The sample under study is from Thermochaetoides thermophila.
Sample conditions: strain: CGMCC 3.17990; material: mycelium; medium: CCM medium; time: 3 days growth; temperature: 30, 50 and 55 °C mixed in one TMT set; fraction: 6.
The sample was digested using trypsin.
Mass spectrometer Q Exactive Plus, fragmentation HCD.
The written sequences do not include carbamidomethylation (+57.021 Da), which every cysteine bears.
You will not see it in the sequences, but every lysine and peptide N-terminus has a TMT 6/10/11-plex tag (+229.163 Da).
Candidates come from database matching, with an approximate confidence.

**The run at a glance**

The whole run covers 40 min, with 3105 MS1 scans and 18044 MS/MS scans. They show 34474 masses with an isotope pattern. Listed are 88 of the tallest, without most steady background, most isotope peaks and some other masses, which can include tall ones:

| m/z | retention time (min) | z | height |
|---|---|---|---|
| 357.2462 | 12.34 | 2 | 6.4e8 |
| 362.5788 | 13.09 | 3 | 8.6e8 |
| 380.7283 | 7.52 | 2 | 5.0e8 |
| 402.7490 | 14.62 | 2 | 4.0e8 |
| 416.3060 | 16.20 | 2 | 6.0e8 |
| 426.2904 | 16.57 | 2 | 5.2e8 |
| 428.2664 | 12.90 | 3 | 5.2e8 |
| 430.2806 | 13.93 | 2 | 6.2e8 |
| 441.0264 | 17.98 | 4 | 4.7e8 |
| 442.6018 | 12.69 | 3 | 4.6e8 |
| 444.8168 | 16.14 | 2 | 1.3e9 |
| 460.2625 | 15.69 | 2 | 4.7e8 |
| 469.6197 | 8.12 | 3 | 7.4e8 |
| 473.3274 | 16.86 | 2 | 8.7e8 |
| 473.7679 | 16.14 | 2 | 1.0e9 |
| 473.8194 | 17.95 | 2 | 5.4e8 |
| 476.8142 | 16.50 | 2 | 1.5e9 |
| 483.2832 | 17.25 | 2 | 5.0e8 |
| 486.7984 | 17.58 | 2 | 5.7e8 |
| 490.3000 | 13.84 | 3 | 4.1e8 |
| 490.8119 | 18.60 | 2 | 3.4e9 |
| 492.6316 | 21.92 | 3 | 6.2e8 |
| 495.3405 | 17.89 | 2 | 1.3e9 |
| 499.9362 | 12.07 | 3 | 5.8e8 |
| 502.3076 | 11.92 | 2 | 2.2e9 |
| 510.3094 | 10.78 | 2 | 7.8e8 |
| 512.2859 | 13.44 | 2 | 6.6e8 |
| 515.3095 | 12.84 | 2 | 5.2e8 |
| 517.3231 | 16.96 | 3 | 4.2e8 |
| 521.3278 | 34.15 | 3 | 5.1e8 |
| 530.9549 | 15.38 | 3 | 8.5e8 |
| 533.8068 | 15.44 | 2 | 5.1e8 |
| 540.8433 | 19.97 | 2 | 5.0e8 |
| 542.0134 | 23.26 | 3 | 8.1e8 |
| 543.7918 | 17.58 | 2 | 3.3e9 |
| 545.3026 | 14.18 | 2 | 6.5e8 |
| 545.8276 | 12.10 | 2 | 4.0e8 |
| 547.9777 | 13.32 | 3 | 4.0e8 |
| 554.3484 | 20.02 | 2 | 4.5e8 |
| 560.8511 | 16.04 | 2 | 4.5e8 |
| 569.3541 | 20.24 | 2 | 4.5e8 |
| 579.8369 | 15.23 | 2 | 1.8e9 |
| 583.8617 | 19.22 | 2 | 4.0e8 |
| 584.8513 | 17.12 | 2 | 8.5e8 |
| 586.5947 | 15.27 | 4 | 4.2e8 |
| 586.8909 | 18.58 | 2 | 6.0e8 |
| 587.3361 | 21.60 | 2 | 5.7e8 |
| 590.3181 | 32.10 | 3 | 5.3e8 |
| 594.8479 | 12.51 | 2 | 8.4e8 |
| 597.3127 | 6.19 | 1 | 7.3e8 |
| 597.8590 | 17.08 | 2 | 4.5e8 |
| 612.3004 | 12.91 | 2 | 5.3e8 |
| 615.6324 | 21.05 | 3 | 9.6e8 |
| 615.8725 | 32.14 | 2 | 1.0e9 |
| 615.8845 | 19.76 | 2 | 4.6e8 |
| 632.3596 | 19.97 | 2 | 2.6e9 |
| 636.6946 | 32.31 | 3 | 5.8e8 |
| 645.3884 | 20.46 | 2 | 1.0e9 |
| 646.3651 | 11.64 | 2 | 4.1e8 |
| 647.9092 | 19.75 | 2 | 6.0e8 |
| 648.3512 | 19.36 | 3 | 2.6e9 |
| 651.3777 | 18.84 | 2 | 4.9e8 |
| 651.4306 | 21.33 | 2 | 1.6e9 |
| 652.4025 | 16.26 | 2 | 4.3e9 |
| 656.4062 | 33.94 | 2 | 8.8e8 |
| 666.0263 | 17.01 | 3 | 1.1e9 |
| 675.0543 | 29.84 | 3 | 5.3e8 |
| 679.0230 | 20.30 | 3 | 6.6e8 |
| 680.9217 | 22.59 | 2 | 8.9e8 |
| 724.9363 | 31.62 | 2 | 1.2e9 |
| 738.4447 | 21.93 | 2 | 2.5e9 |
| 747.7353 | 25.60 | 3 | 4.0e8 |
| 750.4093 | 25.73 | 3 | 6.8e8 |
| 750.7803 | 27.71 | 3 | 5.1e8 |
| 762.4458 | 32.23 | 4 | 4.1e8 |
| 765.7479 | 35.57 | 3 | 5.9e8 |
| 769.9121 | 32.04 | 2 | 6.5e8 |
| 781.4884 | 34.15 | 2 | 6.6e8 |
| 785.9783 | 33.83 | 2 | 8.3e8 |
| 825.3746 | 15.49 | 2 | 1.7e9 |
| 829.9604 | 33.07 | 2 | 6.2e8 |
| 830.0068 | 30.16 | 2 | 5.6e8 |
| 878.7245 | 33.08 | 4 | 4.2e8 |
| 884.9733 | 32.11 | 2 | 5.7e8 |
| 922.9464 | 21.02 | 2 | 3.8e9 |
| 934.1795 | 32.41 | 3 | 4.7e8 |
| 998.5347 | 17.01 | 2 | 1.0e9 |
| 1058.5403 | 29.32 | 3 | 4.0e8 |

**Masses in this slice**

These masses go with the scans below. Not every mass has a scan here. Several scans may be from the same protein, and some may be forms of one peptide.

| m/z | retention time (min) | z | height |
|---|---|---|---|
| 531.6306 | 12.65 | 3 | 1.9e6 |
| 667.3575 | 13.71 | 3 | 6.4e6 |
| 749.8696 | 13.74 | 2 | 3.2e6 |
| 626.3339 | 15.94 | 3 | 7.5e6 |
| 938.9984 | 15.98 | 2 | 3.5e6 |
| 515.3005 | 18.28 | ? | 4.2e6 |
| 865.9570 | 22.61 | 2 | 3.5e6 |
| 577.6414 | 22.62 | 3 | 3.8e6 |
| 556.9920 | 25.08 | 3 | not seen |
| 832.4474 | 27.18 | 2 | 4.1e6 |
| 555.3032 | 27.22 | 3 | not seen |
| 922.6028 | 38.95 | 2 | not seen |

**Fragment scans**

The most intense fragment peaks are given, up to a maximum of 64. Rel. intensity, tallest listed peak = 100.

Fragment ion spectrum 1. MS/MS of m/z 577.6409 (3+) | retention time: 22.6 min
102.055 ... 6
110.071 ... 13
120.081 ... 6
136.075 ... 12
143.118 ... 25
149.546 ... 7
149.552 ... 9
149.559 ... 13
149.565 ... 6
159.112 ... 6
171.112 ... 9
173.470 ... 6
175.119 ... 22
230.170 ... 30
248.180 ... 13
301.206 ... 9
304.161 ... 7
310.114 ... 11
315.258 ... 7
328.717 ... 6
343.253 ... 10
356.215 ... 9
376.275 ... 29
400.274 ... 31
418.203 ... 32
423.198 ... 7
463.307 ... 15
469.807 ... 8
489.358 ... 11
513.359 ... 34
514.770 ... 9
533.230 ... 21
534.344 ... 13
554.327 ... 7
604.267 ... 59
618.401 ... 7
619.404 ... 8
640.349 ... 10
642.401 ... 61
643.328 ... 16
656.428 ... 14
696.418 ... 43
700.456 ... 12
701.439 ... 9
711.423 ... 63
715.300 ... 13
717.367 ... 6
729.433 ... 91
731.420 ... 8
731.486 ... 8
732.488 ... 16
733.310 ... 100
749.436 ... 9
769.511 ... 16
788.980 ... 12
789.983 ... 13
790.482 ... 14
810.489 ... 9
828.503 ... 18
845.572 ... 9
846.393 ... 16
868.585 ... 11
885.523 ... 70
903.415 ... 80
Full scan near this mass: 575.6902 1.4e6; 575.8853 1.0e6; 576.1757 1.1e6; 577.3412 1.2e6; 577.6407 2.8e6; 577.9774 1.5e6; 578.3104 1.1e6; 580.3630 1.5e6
Peptide candidates: {"AVLESVGIEADNER": "99%"}
Protein: 60S acidic ribosomal protein P2-like protein (CTHT_0009060, G0S079, Chaetomium thermophilum)
Assigned peaks:
102.055,imm(E)
143.118,int. GI-CO
171.112,int. GI
175.119,y(1)
230.170,whole tag
301.206,b(1)
304.161,y(2)
400.274,b(2)
418.203,y(3)
513.359,b(3)
533.230,y(4)
604.267,y(5)
642.401,b(4)
701.439,a(5)
711.423,b(5)-H2O
715.300,y(6)-H2O
729.433,b(5)
733.310,y(6)
810.489,b(6)-H2O
828.503,b(6)
846.393,y(7)
885.523,b(7)
903.415,y(8)

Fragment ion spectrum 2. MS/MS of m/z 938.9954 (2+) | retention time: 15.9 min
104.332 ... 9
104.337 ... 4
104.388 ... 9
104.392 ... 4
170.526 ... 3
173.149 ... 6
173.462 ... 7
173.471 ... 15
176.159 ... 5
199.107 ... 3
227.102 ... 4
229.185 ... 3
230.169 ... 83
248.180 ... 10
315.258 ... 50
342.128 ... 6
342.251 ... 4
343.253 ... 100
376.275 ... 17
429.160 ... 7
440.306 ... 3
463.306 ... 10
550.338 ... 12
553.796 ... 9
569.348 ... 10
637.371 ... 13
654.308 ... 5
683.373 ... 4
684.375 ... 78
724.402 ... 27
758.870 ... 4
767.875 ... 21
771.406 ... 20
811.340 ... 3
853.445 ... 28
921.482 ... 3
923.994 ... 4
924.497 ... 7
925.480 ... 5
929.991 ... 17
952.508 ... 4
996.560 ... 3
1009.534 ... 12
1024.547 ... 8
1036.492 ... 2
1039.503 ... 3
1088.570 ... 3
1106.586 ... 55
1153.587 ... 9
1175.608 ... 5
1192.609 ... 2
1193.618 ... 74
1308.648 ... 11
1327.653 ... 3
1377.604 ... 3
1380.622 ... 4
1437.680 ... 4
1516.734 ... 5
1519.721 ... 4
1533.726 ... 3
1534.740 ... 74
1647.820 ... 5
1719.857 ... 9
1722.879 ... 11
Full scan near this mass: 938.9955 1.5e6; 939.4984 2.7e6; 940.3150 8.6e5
Peptide candidates: {"LPEDSPGVESSSSK": "99%"}
Protein: Magnesium-dependent phosphatase-like protein (CTHT_0037470, G0S7Y7, Chaetomium thermophilum)
Assigned peaks:
199.107,int. PE-CO
227.102,int. PE
230.169,whole tag
315.258,a(1)
342.128,int. PED
343.253,b(1)
376.275,y(1)
429.160,int. PEDS
440.306,b(2)
463.306,y(2)
550.338,y(3)
553.796,y(9)++
569.348,b(3)
637.371,y(4)
684.375,b(4)
724.402,y(5)
758.870,y(13)-H2O++
767.875,y(13)++
771.406,b(5)
853.445,y(6)
925.480,b(7)
929.991,precursor-H2O++
952.508,y(7)
996.560,a(8)
1009.534,y(8)
1024.547,b(8)
1088.570,y(9)-H2O
1106.586,y(9)
1153.587,b(9)
1175.608,y(10)-H2O
1193.618,y(10)
1308.648,y(11)
1327.653,b(11)
1437.680,y(12)
1516.734,y(13)-H2O
1534.740,y(13)

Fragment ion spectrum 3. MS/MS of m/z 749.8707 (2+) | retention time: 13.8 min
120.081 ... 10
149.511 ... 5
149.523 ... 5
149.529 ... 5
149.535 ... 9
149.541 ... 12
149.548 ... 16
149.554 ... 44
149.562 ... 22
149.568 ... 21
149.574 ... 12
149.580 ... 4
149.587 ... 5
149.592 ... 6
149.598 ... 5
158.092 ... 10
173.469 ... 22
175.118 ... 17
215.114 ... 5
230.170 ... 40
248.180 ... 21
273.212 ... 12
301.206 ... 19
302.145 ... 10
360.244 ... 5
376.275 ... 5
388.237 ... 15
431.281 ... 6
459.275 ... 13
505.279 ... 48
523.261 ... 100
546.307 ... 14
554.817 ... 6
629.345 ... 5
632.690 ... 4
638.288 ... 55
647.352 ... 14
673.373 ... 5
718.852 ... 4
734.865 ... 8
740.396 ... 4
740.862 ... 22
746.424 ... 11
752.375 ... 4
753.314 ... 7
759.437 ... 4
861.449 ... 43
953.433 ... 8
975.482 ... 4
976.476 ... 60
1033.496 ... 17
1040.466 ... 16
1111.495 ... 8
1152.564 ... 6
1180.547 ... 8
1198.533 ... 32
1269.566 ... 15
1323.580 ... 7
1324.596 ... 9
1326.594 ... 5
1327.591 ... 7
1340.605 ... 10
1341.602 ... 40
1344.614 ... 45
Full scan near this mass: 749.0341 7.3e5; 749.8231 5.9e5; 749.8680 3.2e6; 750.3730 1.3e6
Peptide candidates: {"ASASTVDDGFSGR": "99%"}
Protein: Gal4-like Zn(II)2Cys6 binuclear cluster DNA-binding domain-containing protein (CTHT_0052970, G0SDT9, Chaetomium thermophilum)
Assigned peaks:
120.081,imm(F)
158.092,y(1)-NH3
175.118,y(1)
215.114,y(2)-NH3
230.170,whole tag
273.212,a(1)
301.206,b(1)
302.145,y(3)-NH3
360.244,a(2)
388.237,b(2)
431.281,a(3)
459.275,b(3)
523.261,y(5)
546.307,b(4)
629.345,b(5)-H2O
638.288,y(6)
647.352,b(5)
740.862,precursor-H2O++
746.424,b(6)
753.314,y(7)
861.449,b(7)
953.433,y(9)
976.476,b(8)
1033.496,b(9)
1040.466,y(10)
1111.495,y(11)
1198.533,y(12)

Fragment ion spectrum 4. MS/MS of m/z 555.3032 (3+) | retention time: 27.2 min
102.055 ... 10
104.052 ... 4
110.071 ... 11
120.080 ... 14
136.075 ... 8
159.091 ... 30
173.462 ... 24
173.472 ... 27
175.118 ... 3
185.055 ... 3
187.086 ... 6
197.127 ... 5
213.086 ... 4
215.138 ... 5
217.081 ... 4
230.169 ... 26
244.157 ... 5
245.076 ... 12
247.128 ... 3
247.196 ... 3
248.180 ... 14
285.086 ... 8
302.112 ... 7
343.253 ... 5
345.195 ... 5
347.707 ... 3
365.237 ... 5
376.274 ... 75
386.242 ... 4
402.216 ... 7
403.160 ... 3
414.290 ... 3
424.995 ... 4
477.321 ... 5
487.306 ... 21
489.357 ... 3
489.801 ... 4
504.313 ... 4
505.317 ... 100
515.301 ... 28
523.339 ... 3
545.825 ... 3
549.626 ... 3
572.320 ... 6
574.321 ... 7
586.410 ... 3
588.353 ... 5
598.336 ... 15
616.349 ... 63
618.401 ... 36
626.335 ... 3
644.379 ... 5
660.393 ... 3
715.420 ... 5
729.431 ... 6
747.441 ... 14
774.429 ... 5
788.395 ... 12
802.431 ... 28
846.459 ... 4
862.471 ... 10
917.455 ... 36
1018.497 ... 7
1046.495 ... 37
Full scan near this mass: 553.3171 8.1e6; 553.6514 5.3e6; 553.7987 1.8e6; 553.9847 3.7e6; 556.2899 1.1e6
Peptide candidates: {"DGLTWDELEK": "99%"}
Protein: Magnesium-dependent phosphatase-like protein (CTHT_0037470, G0S7Y7, Chaetomium thermophilum)
Assigned peaks:
102.055,imm(E)
159.091,imm(W)
197.127,int. LT-H2O
215.138,int. LT
217.081,int. DE-CO
230.169,whole tag
244.157,y(2)-H2O++
245.076,int. DE
302.112,int. WD
345.195,b(1)
376.274,y(1)
402.216,b(2)
403.160,int. TWD
487.306,a(3)
505.317,y(2)
515.301,b(3)
549.626,precursor-NH3+++
588.353,a(4)
598.336,b(4)-H2O
616.349,b(4)
618.401,y(3)
729.431,y(4)-H2O
747.441,y(4)
774.429,a(5)
802.431,b(5)
862.471,y(5)
917.455,b(6)
1018.497,a(7)
1046.495,b(7)

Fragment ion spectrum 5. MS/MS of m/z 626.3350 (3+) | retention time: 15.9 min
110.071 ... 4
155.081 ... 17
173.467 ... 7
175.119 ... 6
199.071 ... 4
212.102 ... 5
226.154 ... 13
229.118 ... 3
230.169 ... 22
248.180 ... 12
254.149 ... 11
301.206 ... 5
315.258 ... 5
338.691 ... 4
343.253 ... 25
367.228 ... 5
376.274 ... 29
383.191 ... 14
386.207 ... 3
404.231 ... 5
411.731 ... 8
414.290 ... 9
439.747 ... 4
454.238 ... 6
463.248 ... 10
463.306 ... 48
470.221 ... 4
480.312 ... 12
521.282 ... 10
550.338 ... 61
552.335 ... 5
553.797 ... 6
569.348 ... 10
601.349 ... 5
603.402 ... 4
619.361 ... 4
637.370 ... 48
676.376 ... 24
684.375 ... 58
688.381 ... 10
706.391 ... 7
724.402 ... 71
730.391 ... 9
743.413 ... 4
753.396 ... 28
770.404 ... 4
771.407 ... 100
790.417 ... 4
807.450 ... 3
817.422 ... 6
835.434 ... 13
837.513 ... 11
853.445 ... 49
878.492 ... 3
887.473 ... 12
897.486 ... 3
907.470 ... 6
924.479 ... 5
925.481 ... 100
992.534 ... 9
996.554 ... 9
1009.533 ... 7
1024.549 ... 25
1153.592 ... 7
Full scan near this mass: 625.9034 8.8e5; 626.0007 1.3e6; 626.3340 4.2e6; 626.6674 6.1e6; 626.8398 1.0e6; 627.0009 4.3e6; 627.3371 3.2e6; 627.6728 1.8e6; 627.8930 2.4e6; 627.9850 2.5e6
Same neutral mass as scan 2, at another charge and at about the same time. The peaks in common include scan 2's y(1), y(2), y(3), y(4), y(5), y(6), y(8) and y(9)++.
Peptide candidates: {"LPEDSPGVESSSSK": "99%"}
Protein: Magnesium-dependent phosphatase-like protein (CTHT_0037470, G0S7Y7, Chaetomium thermophilum)
Assigned peaks:
155.081,int. PG
229.118,int. VE
230.169,whole tag
254.149,int. PGV
315.258,a(1)
343.253,b(1)
376.274,y(1)
383.191,int. PGVE
463.306,y(2)
470.221,int. PGVES
550.338,y(3)
553.797,y(9)++
569.348,b(3)
619.361,y(4)-H2O
637.370,y(4)
684.375,b(4)
706.391,y(5)-H2O
724.402,y(5)
743.413,a(5)
753.396,b(5)-H2O
771.407,b(5)
835.434,y(6)-H2O
853.445,y(6)
897.486,a(7)
907.470,b(7)-H2O
925.481,b(7)
996.554,a(8)
1009.533,y(8)
1024.549,b(8)
1153.592,b(9)

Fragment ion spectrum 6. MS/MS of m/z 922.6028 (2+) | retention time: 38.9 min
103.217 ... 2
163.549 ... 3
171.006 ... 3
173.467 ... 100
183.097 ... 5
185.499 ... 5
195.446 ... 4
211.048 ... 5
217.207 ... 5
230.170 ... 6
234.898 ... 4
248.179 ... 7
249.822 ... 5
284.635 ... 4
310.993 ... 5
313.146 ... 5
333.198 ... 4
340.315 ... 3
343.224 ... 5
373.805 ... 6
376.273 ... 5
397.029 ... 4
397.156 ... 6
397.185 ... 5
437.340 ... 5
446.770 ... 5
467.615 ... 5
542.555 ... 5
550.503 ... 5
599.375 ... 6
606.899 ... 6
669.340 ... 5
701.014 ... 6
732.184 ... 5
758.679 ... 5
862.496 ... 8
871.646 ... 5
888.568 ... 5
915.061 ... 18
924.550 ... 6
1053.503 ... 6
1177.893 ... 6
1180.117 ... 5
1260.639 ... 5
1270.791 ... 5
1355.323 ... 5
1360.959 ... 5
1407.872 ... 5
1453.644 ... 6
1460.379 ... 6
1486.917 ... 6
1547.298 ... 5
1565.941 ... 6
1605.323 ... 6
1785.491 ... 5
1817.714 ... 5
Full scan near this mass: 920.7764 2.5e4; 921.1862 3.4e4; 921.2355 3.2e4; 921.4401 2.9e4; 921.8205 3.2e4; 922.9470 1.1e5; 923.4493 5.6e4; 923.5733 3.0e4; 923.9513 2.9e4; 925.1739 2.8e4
Peptide candidates: unknown

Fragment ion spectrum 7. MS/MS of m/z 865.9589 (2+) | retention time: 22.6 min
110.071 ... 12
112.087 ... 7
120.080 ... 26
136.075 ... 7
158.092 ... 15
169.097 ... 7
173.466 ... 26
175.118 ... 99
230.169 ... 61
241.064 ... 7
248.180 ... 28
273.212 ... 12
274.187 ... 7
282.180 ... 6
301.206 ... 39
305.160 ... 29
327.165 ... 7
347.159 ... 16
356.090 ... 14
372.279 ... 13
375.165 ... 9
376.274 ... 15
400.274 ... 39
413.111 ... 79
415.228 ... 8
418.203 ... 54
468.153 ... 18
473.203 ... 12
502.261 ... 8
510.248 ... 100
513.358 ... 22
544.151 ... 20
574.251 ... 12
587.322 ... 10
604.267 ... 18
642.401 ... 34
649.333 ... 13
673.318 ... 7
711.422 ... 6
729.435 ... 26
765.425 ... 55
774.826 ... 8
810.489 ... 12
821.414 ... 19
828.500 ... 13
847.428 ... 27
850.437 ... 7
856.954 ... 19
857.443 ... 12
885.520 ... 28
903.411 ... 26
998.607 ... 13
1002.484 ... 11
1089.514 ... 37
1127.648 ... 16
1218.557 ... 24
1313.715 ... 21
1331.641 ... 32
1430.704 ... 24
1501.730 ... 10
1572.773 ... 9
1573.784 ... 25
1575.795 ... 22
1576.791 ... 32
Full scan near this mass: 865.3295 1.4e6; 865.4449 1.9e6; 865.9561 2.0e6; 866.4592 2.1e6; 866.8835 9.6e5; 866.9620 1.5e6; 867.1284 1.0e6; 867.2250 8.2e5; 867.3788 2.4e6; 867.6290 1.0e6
The same neutral mass as scan 1, at another charge and at about the same time. Recurring here: that scan's b(4), b(5), b(6), b(7), y(1), y(3), y(5) and y(8).
Peptide candidates: {"AVLESVGIEADNER": "99%"}
Protein: 60S acidic ribosomal protein P2-like protein (CTHT_0009060, G0S079, Chaetomium thermophilum)
Assigned peaks:
112.087,imm(R-NH3)
158.092,y(1)-NH3
175.118,y(1)
230.169,whole tag
273.212,a(1)
301.206,b(1)
372.279,a(2)
400.274,b(2)
418.203,y(3)
513.358,b(3)
604.267,y(5)
642.401,b(4)
711.422,b(5)-H2O
729.435,b(5)
810.489,b(6)-H2O
828.500,b(6)
856.954,precursor-H2O++
857.443,precursor-NH3++
885.520,b(7)
903.411,y(8)
998.607,b(8)
1002.484,y(9)
1089.514,y(10)
1127.648,b(9)
1218.557,y(11)
1313.715,b(11)
1331.641,y(12)
1430.704,y(13)

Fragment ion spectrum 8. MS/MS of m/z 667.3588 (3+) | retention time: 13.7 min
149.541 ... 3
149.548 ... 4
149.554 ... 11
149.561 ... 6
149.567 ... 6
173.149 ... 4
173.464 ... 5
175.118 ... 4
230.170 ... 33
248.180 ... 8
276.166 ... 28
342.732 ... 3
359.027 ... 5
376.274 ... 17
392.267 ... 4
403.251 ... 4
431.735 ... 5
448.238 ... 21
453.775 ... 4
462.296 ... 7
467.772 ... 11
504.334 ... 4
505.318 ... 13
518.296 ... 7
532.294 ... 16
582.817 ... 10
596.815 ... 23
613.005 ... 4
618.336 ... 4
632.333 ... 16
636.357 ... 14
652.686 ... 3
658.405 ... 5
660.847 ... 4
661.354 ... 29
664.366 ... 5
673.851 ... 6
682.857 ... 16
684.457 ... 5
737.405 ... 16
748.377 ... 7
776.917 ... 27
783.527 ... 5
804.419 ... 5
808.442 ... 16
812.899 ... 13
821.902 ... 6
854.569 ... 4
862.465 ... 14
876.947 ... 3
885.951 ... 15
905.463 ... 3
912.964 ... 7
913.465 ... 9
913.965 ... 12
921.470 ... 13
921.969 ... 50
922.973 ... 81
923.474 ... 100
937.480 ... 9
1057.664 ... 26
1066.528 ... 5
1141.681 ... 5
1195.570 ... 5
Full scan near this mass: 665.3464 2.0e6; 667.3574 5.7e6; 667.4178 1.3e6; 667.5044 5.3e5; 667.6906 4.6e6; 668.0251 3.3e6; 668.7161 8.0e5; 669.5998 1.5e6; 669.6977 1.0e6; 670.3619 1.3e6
Peptide candidates: {"W(+31.99)KEEEATMEK": "90%"}
Protein: Obg-like ATPase 1 (CTHT_0053310, G0SDX2, Chaetomium thermophilum)
Assigned peaks:
230.170,whole tag
376.274,y(1)
403.251,b(2)++
448.238,b(1)
467.772,b(3)++
505.318,y(2)
532.294,b(4)++
596.815,b(5)++
632.333,b(6)++
636.357,y(3)
661.354,precursor-H2O+++
673.851,b(7)-H2O++
682.857,b(7)++
737.405,y(4)
748.377,b(8)++
776.917,y(9)++
808.442,y(5)
812.899,b(9)++
937.480,y(6)
1066.528,y(7)
1195.570,y(8)

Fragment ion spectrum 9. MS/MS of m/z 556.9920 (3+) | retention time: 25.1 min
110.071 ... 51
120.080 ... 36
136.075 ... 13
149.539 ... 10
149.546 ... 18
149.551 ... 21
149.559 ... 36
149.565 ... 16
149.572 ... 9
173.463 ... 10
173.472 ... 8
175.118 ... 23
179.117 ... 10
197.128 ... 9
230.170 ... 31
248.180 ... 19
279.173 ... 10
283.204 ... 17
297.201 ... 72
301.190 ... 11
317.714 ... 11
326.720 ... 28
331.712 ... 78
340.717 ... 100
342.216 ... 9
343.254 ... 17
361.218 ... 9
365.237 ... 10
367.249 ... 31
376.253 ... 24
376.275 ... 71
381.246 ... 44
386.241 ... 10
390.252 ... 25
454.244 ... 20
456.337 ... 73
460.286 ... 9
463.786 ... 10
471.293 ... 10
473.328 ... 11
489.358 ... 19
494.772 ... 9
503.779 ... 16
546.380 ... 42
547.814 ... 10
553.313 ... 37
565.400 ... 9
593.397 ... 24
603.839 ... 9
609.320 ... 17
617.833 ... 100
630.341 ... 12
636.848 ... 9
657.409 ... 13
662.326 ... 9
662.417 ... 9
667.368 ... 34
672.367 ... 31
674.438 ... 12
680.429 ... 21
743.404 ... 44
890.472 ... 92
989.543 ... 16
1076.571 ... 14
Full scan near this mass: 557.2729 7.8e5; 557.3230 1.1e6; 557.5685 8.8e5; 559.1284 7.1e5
Peptide candidates: {"LLHSVFADPVVSR": "99%"}
Protein: Pentatricopeptide repeat domain-containing protein (CTHT_0051030, G0SDA0, Chaetomium thermophilum)
Assigned peaks:
110.071,imm(H)
120.080,imm(F)
175.118,y(1)
197.128,int. PV
230.170,whole tag
279.173,y(5)++
297.201,b(3)++
331.712,b(4)-H2O++
340.717,b(4)++
343.254,b(1)
361.218,y(3)
381.246,b(5)-H2O++
390.252,b(5)++
456.337,b(2)
460.286,y(4)
463.786,b(6)++
547.814,b(8)-H2O++
565.400,a(3)
593.397,b(3)
662.417,b(4)-H2O
672.367,y(6)
680.429,b(4)
743.404,y(7)
890.472,y(8)
989.543,y(9)
1076.571,y(10)

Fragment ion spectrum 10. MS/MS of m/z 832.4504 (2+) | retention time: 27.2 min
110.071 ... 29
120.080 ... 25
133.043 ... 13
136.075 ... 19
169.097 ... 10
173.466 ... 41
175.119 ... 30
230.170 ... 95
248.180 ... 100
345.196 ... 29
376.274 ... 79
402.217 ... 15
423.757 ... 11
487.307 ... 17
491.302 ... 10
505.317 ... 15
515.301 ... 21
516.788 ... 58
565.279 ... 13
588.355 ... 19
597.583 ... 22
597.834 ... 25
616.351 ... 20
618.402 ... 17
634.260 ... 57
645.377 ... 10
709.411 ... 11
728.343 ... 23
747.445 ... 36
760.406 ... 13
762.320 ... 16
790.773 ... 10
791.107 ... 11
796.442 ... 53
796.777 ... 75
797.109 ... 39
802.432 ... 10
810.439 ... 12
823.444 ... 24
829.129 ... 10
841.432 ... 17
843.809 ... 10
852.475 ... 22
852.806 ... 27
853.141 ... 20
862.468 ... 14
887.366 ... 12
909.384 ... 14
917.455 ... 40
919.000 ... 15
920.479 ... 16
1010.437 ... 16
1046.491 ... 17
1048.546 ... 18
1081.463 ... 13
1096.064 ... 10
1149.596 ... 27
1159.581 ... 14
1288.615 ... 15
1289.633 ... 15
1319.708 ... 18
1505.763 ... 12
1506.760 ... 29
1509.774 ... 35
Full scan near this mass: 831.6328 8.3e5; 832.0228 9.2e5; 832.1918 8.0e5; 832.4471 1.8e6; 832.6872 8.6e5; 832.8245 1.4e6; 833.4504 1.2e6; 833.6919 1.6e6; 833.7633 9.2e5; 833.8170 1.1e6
Same neutral mass as scan 4, at another charge and at about the same time. Recurring here: that scan's b(5), b(6), b(7), y(1), y(2), y(3), y(4) and y(5).
Peptide candidates: {"DGLTWDELEK": "99%"}
Protein: Magnesium-dependent phosphatase-like protein (CTHT_0037470, G0S7Y7, Chaetomium thermophilum)
Assigned peaks:
230.170,whole tag
345.196,b(1)
376.274,y(1)
402.217,b(2)
487.307,a(3)
505.317,y(2)
515.301,b(3)
588.355,a(4)
616.351,b(4)
618.402,y(3)
747.445,y(4)
802.432,b(5)
823.444,precursor-H2O++
862.468,y(5)
917.455,b(6)
1046.491,b(7)
1048.546,y(6)
1149.596,y(7)
1159.581,b(8)
1288.615,b(9)
1319.708,y(9)

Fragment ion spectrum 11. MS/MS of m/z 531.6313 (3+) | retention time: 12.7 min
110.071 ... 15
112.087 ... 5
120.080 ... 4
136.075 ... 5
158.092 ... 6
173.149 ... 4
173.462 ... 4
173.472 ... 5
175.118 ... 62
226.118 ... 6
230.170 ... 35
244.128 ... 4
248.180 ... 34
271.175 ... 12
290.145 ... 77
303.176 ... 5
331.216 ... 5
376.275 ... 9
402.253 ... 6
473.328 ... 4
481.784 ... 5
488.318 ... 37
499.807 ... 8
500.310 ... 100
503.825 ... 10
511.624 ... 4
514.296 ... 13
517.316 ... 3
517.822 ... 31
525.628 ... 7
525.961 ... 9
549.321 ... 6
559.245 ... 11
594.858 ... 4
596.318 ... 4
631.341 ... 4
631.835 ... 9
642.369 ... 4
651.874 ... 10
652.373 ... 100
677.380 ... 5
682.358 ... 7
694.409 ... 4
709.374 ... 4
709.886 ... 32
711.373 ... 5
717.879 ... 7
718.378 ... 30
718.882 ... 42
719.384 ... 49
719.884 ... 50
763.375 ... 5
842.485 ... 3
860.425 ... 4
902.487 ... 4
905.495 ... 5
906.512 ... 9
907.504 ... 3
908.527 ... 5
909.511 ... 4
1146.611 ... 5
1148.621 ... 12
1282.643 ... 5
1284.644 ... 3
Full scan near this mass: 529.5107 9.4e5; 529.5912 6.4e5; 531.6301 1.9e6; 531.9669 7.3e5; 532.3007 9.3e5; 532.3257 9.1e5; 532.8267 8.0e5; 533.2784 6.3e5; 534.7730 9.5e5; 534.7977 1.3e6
Peptide candidates: {"TAFQKPGDDR": "99%"}
Protein: SPX domain-containing protein (CTHT_0008280, G0S006, Chaetomium thermophilum)
Assigned peaks:
112.087,imm(R-NH3)
120.080,imm(F)
158.092,y(1)-NH3
175.118,y(1)
230.170,whole tag
290.145,y(2)
331.216,b(1)
402.253,b(2)
517.822,b(5)++
525.628,precursor-H2O+++
525.961,precursor-H2O+++ iso1
549.321,b(3)
559.245,y(5)
594.858,b(7)++
596.318,y(8)++
631.835,y(9)++
652.373,b(8)++
677.380,b(4)
709.886,b(9)++

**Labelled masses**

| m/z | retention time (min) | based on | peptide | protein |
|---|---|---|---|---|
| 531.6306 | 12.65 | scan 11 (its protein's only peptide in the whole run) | TAFQKPGDDR | SPX domain-containing protein (G0S006) (rests on one peptide) |
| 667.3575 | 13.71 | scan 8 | W(+31.99)KEEEATMEK | Obg-like ATPase 1 (G0SDX2) |
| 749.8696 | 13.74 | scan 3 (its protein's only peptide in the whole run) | ASASTVDDGFSGR | Gal4-like Zn(II)2Cys6 binuclear cluster DNA-binding domain-containing protein (G0SDT9) (rests on one peptide) |
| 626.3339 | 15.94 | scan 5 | LPEDSPGVESSSSK | Magnesium-dependent phosphatase-like protein (G0S7Y7) |
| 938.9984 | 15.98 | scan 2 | LPEDSPGVESSSSK | Magnesium-dependent phosphatase-like protein (G0S7Y7) |
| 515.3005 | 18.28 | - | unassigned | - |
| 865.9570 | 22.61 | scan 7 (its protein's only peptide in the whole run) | AVLESVGIEADNER | 60S acidic ribosomal protein P2-like protein (G0S079) (rests on one peptide) |
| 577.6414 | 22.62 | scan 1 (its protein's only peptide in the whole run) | AVLESVGIEADNER | 60S acidic ribosomal protein P2-like protein (G0S079) (rests on one peptide) |
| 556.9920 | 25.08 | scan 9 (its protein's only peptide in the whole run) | LLHSVFADPVVSR | Pentatricopeptide repeat domain-containing protein (G0SDA0) (rests on one peptide) |
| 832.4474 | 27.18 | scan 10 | DGLTWDELEK | Magnesium-dependent phosphatase-like protein (G0S7Y7) |
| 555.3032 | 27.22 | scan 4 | DGLTWDELEK | Magnesium-dependent phosphatase-like protein (G0S7Y7) |
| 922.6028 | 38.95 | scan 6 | unassigned | - |

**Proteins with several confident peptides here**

- Scans 2, 4, 5 and 10: 2 peptides of Magnesium-dependent phosphatase-like protein (CTHT_0037470, G0S7Y7, Chaetomium thermophilum). These scans cover residues 115-128 and 189-198 of its 210 residues.